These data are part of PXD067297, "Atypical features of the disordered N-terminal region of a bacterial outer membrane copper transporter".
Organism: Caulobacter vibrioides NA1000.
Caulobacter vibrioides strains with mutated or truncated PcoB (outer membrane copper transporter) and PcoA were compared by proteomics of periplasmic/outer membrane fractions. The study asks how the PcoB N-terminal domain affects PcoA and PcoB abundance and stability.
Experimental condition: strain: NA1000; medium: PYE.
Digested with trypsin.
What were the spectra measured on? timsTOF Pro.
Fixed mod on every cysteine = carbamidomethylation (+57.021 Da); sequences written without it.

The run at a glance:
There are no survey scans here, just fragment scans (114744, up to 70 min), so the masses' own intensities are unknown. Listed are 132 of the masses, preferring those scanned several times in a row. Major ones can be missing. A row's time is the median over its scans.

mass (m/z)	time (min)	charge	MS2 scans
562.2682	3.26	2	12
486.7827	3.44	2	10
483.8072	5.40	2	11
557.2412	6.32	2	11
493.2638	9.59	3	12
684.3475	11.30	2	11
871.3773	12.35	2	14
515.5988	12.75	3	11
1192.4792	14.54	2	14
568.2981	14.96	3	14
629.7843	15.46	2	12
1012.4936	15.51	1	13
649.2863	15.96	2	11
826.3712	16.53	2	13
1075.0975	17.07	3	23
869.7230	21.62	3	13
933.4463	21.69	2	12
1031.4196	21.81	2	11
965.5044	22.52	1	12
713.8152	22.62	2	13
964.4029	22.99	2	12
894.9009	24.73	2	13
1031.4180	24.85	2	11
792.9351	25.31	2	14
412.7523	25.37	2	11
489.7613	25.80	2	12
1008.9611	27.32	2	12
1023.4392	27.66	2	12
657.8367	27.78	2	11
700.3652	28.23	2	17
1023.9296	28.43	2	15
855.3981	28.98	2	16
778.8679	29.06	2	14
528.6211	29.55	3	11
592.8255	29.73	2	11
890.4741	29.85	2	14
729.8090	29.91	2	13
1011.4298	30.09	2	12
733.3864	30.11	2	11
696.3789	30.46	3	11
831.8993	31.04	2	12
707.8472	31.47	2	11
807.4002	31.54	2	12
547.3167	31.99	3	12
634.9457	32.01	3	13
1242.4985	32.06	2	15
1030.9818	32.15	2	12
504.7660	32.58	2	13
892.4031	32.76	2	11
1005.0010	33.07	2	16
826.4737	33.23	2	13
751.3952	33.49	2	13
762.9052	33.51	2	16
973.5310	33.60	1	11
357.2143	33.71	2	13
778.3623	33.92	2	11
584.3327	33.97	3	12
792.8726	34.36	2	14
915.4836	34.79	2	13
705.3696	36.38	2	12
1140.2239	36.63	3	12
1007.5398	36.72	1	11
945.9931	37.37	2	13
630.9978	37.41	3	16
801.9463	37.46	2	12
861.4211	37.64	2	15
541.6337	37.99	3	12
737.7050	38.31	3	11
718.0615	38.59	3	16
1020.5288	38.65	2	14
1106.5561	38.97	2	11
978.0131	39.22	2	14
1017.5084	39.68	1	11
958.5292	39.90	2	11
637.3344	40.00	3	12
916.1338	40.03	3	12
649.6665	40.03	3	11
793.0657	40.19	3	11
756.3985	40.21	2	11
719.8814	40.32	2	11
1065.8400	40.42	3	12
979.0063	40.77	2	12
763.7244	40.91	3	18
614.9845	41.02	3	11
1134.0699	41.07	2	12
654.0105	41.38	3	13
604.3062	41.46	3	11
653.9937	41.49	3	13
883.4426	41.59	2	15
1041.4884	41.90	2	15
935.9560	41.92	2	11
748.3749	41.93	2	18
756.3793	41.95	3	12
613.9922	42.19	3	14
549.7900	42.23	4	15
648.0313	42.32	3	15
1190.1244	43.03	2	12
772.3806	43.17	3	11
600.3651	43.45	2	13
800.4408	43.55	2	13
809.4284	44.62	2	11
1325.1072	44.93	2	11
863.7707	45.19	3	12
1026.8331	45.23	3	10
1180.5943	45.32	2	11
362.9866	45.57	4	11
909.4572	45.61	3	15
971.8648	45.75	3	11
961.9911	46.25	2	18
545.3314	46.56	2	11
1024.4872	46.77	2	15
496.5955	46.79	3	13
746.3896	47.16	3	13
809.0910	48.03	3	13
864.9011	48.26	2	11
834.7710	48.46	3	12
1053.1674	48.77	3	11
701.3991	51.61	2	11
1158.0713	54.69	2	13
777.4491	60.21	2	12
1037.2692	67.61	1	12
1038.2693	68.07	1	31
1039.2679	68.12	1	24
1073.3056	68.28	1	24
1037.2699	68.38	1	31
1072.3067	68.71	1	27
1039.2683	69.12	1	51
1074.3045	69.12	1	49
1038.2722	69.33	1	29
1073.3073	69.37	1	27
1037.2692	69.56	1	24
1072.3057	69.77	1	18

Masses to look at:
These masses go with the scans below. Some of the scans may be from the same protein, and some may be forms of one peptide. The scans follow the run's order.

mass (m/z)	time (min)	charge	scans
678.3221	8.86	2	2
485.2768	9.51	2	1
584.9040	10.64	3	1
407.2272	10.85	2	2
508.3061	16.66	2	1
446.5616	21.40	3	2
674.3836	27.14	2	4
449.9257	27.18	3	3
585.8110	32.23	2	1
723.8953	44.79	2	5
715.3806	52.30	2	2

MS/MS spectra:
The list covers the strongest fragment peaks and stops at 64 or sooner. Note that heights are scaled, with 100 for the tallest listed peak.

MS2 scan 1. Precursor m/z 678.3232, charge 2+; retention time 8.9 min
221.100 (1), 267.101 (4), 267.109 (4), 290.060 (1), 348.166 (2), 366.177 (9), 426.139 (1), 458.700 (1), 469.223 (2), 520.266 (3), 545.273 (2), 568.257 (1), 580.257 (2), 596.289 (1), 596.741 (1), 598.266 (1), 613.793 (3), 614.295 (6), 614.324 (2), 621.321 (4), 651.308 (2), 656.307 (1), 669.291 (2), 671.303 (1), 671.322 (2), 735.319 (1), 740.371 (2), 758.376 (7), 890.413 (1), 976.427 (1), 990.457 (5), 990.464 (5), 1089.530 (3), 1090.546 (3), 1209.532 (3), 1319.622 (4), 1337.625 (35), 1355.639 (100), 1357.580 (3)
Fragment matches:
520.266	y6
621.321	y7 +T
758.376	y8 +H
990.464	y10 +TM
1089.530	y11 +V
545.273	y11 2+
613.793	y12 2+ +H
267.109	b2 +EH
366.177	b3 +V
598.266	b5 +TM
735.319	b6 +H
1209.532	b12
740.371	y8-H2O
348.166	b3-H2O
580.257	b5-H2O
976.427	b9-H2O
1355.639	p
469.223	internal HVTM
What it could be:
- EHVTMHTGTASGK (confidence 99%)
Protein: Acyl-[acyl-carrier-protein]--UDP-N-acetylglucosamine O-acyltransferase (lpxA, B8GWR1)

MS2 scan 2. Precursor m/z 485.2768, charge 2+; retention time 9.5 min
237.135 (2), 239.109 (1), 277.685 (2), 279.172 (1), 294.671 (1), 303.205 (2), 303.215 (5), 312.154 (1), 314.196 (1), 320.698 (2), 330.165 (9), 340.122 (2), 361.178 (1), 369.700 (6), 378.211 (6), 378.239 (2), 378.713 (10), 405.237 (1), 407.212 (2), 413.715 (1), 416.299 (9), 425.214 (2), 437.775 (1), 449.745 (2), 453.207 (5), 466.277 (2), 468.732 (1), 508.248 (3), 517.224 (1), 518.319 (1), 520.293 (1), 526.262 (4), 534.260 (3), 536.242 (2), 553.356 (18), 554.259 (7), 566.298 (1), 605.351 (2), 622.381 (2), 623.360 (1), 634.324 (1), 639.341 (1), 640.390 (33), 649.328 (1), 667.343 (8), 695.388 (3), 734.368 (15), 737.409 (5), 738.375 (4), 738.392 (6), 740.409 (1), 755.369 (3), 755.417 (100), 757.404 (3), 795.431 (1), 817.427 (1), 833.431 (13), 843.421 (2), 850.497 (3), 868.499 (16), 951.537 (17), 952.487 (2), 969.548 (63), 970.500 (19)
Fragment matches:
303.215	y2 +KR
416.299	y3 +I
553.356	y4 +H
640.390	y5 +S
320.698	y5 2+
755.417	y6 +D
378.211	y6 2+
868.499	y7 +I
330.165	b3 +TID
554.259	b5 +SH
667.343	b6 +I
795.431	b7 +K
622.381	y5-H2O
623.360	y5-NH3
737.409	y6-H2O
738.392	y6-NH3
369.700	y6-NH3 2+
850.497	y7-H2O
312.154	b3-H2O
536.242	b5-H2O
649.328	b6-H2O
526.262	a5
969.548	p
453.207	internal IDSH
466.277	internal SHIK
What it could be:
- TIDSHIKR (confidence 99%)
Protein: Two-component response regulator chvI (chvI, A0A0H3C437)

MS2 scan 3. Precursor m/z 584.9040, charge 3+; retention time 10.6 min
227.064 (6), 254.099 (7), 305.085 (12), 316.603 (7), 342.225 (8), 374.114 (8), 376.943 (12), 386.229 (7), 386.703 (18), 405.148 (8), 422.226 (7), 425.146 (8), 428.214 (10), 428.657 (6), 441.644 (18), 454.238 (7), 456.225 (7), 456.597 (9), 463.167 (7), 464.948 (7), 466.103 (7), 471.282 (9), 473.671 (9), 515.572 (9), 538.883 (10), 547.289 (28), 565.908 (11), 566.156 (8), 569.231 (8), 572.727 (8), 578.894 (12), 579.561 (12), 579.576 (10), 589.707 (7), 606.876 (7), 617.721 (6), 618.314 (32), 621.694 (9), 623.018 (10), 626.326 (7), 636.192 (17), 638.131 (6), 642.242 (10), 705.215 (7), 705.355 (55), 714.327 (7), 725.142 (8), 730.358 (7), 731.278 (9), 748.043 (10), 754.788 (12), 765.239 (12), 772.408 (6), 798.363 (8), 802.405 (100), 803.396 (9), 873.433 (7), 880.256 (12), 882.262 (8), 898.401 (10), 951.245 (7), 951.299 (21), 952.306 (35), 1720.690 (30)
Fragment matches:
547.289	y7
618.314	y8 +A
705.355	y9 +S
802.405	y10 +P
873.433	y11 +A
454.238	b4
636.192	b5 +E[Cation:Fe]
765.239	b6 +E
880.256	b7 +D
951.299	b8 +A
428.214	y11-H2O 2+
374.114	b6-H2O 2+
578.894	p-H2O 3+
What it could be:
- ARPEEEDAPSAGGAAGSK with an iron(III) ion in place of three protons (+52.911 Da) (unlocalised) (confidence 40%)
Protein: Two-component response regulator chvI (chvI, A0A0H3C437), if the peptide is right

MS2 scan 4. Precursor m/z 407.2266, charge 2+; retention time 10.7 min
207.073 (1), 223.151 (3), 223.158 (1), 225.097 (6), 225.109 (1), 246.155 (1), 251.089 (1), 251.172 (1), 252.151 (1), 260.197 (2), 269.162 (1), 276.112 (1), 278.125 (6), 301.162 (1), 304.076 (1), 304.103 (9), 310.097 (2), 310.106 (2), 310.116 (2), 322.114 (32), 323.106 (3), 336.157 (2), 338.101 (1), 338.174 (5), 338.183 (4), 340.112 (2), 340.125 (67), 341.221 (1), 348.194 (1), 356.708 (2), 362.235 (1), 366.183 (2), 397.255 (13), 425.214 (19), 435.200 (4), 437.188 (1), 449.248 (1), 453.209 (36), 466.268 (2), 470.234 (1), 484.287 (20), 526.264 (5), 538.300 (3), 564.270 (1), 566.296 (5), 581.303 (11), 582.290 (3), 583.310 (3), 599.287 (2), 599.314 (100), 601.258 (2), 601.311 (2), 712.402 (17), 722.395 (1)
Compared with scan 2, the neutral mass is about 156.10 Da lighter. Shifted by that mass: that scan's y3 to 260.197 (y2 here), y4 to 397.255 (y3 here), y5 to 484.287 (y4 here), y6 to 599.314 (y5 here), y7 to 712.402 (y6 here).
Fragment matches:
260.197	y2 +IK
397.255	y3 +H
484.287	y4 +S
599.314	y5 +D
712.402	y6 +I
356.708	y6 2+
581.303	y5-H2O
582.290	y5-NH3
348.194	y6-NH3 2+
225.097	internal SH
322.114	internal DSH-H2O
338.183	internal SHI
340.125	internal DSH
453.209	internal IDSH
What it could be:
- TIDSHIK (confidence 99%)
Protein: Two-component response regulator chvI (chvI, A0A0H3C437)

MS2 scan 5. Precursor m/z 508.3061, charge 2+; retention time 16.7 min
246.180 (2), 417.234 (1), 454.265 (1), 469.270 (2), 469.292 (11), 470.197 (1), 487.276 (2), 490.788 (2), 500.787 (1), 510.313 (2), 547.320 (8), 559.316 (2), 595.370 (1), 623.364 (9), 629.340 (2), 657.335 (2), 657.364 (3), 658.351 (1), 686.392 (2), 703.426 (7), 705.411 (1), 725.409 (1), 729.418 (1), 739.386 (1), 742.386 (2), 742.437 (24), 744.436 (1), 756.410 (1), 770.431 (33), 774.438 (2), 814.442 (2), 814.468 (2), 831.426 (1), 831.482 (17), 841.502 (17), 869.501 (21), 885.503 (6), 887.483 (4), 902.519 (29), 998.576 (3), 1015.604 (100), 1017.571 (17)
Fragment matches:
246.180	y2 +VK
547.320	y5 +PGF
703.426	y6 +R
831.482	y7 +Q
902.519	y8 +A
469.292	b4
623.364	b6 +PG
770.431	b7 +F
869.501	b8 +V
686.392	y6-NH3
814.468	y7-NH3
885.503	y8-NH3
595.370	a6
742.437	a7
841.502	a8
1015.604	p
What it could be:
- LAQRPGFVK (confidence 99%)
Protein: Two-component response regulator chvI (chvI, A0A0H3C437)

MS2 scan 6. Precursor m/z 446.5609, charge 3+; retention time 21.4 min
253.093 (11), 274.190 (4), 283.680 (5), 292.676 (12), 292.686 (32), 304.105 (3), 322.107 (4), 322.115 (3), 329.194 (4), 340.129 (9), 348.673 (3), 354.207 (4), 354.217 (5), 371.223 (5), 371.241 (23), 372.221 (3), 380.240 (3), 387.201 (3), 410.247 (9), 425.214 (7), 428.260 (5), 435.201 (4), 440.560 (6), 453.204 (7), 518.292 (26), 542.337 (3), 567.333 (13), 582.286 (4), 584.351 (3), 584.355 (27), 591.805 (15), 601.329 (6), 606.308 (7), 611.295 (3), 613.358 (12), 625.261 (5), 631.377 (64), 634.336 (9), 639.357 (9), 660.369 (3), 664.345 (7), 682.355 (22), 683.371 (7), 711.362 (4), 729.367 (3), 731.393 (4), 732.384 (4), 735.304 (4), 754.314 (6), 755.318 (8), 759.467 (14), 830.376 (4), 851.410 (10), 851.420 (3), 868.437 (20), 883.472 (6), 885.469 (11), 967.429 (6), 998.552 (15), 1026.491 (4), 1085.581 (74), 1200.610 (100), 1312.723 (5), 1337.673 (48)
Fragment matches:
274.190	y2 +VR
371.241	y3 +P
584.355	y5 +GR
292.686	y5 2+
885.469	y7 +WD
998.552	y8 +L
1085.581	y9 +S
1200.610	y10 +D
253.093	b2 +HD
340.129	b3 +S
453.204	b4 +L
754.314	b6 +WD
967.429	b8 +GR
582.286	b10 2+ +PV
354.217	y3-NH3
567.333	y5-NH3
682.355	y6-NH3
868.437	y7-NH3
591.805	y10-H2O 2+
322.115	b3-H2O
435.201	b4-H2O
425.214	a4
440.560	p-H2O 3+
1337.673	p
387.201	internal SLW
What it could be:
- HDSLWDGRPVR (confidence 99%)
Protein: Two-component response regulator chvI (chvI, A0A0H3C437)

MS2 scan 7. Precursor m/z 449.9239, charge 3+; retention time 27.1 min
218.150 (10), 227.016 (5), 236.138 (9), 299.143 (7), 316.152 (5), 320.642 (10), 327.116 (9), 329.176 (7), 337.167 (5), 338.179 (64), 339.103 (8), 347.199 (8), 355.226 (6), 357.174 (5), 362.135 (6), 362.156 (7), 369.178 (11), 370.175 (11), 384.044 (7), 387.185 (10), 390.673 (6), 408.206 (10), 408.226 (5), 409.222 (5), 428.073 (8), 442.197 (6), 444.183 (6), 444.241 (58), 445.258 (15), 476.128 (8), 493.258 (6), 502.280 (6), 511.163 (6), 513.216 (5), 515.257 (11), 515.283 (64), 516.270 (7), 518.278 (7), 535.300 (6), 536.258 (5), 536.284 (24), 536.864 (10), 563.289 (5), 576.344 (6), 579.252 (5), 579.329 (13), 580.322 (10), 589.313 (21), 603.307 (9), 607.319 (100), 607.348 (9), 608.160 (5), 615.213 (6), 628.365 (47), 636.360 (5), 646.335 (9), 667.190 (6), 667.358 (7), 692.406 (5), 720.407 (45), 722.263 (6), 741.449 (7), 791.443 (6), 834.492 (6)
Fragment matches:
218.150	y2 +AK
347.199	y3 +E
444.241	y4 +P
515.283	y5 +A
628.365	y6 +I
741.449	y7 +I
338.179	b3 +SIH
536.284	b5 +PT
607.319	b6 +A
720.407	b7 +I
329.176	y3-H2O
518.278	b5-H2O
589.313	b6-H2O
579.329	a6
692.406	a7
369.178	internal APEA
What it could be:
- SIHPTAIIAPEAK (confidence 99%)
Protein: Acyl-[acyl-carrier-protein]--UDP-N-acetylglucosamine O-acyltransferase (lpxA, B8GWR1)

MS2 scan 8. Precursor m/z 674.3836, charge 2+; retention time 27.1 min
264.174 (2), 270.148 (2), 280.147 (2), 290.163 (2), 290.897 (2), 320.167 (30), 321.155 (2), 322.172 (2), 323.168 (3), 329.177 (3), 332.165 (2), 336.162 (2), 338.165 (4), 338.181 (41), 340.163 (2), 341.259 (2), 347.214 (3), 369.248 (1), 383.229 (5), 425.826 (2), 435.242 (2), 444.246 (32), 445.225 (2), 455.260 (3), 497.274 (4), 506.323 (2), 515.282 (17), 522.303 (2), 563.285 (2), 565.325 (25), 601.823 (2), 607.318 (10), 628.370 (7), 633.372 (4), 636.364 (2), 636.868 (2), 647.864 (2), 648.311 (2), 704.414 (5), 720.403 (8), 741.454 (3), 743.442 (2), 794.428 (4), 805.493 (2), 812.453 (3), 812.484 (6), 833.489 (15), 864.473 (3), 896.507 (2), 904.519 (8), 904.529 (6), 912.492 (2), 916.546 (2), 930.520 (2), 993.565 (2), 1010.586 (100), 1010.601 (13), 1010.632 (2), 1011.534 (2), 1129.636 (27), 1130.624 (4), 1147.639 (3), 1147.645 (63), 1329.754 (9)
Same neutral mass as scan 7, at another charge and at about the same time. The peaks in common include scan 7's b3, b6, b7, y4, y5, y6 and y7.
Fragment matches:
444.246	y4
515.282	y5 +A
628.370	y6 +I
741.454	y7 +I
812.484	y8 +A
1010.586	y10 +PT
1147.645	y11 +H
338.181	b3 +SIH
435.242	b4 +P
607.318	b6 +TA
720.403	b7 +I
833.489	b8 +I
904.529	b9 +A
1130.624	b11 +PE
329.177	y3-H2O
497.274	y5-H2O
896.507	y9-NH3
993.565	y10-NH3
1129.636	y11-H2O
565.325	y11-H2O 2+
320.167	b3-H2O
805.493	a8
369.248	internal AIIA
383.229	internal PTAI
What it could be:
- SIHPTAIIAPEAK (confidence 99%)
Protein: Acyl-[acyl-carrier-protein]--UDP-N-acetylglucosamine O-acyltransferase (lpxA, B8GWR1)

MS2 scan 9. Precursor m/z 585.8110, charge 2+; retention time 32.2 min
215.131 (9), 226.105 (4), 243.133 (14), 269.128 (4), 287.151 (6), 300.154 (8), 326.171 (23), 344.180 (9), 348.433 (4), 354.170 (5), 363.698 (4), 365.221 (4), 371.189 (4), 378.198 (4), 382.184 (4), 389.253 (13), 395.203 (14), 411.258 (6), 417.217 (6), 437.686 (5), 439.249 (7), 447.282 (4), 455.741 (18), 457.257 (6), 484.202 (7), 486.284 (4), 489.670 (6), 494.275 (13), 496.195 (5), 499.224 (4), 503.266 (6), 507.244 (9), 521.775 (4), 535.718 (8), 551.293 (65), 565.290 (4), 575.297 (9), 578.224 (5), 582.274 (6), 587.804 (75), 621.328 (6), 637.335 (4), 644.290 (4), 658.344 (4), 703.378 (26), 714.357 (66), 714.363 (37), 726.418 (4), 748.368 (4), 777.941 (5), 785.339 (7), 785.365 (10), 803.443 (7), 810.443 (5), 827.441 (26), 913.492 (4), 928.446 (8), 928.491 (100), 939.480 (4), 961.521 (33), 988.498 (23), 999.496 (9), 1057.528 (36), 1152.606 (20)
Fragment matches:
395.203	y3 +GYR
494.275	y4 +V
551.293	y5 +G
714.357	y6 +Y
827.441	y7 +L
928.491	y8 +T
1057.528	y9 +E
243.133	b2 +IE
344.180	b3 +T
455.741	y8-H2O 2+
326.171	b3-H2O
439.249	b4-H2O
507.244	internal ETLY
What it could be:
- IETLYGVGYR (confidence 99%)
Protein: Two-component response regulator chvI (chvI, A0A0H3C437)

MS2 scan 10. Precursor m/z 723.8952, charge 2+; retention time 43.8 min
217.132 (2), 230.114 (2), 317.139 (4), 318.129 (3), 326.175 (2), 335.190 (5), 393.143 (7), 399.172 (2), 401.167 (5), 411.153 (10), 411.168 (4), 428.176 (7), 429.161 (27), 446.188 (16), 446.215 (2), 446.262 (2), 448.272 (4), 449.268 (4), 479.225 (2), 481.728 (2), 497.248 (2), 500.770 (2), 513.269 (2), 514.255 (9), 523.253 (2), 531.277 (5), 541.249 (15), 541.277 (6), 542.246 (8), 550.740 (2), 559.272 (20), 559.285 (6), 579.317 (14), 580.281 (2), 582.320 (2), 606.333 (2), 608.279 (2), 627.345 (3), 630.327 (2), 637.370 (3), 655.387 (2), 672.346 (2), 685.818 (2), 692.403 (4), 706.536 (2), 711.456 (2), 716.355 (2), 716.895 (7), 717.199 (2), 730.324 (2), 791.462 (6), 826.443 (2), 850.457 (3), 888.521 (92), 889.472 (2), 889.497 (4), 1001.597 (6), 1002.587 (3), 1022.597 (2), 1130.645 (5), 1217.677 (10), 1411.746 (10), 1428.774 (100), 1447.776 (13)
Fragment matches:
335.190	y3 +TSK
448.272	y4 +L
579.317	y5 +M
692.403	y6 +I
791.462	y7 +V
888.521	y8 +P
1001.597	y9 +I
1130.645	y10 +E
1217.677	y11 +S
230.114	b2 +QT
446.188	b4 +SE
559.272	b5 +I
428.176	b4-H2O
429.161	b4-NH3
542.246	b5-NH3
850.457	b8-H2O
531.277	a5
318.129	internal TSE
655.387	internal PVIMLT
What it could be:
- QTSEIPVIMLTSK (confidence 99%)
Protein: Two-component response regulator chvI (chvI, A0A0H3C437)

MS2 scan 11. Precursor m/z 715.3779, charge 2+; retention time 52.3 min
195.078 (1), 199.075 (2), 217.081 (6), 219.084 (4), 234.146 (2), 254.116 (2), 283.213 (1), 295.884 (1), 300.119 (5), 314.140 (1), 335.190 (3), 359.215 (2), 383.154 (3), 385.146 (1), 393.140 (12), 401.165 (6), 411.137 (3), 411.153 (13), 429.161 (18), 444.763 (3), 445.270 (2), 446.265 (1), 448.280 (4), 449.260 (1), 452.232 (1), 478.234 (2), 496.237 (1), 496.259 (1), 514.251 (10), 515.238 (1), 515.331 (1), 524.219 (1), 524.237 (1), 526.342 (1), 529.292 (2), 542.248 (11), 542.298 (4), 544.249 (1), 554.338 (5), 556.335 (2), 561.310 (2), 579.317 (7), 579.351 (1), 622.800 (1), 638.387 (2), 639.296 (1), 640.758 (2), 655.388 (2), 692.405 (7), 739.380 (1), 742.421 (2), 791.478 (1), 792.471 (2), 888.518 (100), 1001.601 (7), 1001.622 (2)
Compared with scan 10, this peptide measures about 17.03 Da lighter. Recurring here: scan 10's y3, y4, y5, y6, y7, y8 and y9. Moved by the same mass: scan 10's b4 to 429.161, b5 to 542.248.
Fragment matches:
234.146	y2 +SK
335.190	y3 +T
448.280	y4 +L
579.317	y5 +M
692.405	y6 +I
791.478	y7 +V
888.518	y8 +P
444.763	y8 2+
1001.601	y9 +I
300.119	b3 +[Gln->pyro-Glu]-QTS
429.161	b4 +E
542.248	b5 +I
639.296	b6 +P
561.310	y5-H2O
195.078	b2-H2O
411.153	b4-H2O
524.237	b5-H2O
401.165	a4
514.251	a5
217.081	internal SE
554.338	internal PVIML
655.388	internal PVIMLT
What it could be:
- [Gln->pyro-Glu]-QTSEIPVIMLTSK (confidence 90%)
Protein: Two-component response regulator chvI (chvI, A0A0H3C437)

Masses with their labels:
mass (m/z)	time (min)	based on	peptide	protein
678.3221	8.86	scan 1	EHVTMHTGTASGK	lpxA
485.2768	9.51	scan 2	TIDSHIKR	chvI
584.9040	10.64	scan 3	ARPEEEDAPSAGGAAGSK with an iron(III) ion in place of three protons (+52.911 Da) (unlocalised) (only a guess)	chvI, if the peptide is right
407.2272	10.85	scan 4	TIDSHIK	chvI
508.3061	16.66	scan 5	LAQRPGFVK	chvI
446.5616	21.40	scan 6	HDSLWDGRPVR	chvI
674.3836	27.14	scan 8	SIHPTAIIAPEAK	lpxA
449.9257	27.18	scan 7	SIHPTAIIAPEAK	lpxA
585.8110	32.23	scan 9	IETLYGVGYR	chvI
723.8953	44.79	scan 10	QTSEIPVIMLTSK	chvI
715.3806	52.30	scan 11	[Gln->pyro-Glu]-QTSEIPVIMLTSK	chvI

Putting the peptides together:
- Scans 1, 7 and 8: 2 peptides of Acyl-[acyl-carrier-protein]--UDP-N-acetylglucosamine O-acyltransferase (lpxA, B8GWR1). These scans cover residues 2-14 and 89-101 of its 263 residues.
- Scans 2, 4, 5, 6, 9, 10 and 11: 6 peptides of Two-component response regulator chvI (chvI, A0A0H3C437). These scans cover residues 69-81, 150-160, 172-180, 200-207 and 222-231 of its 235 residues. Scan 3 may belong here too.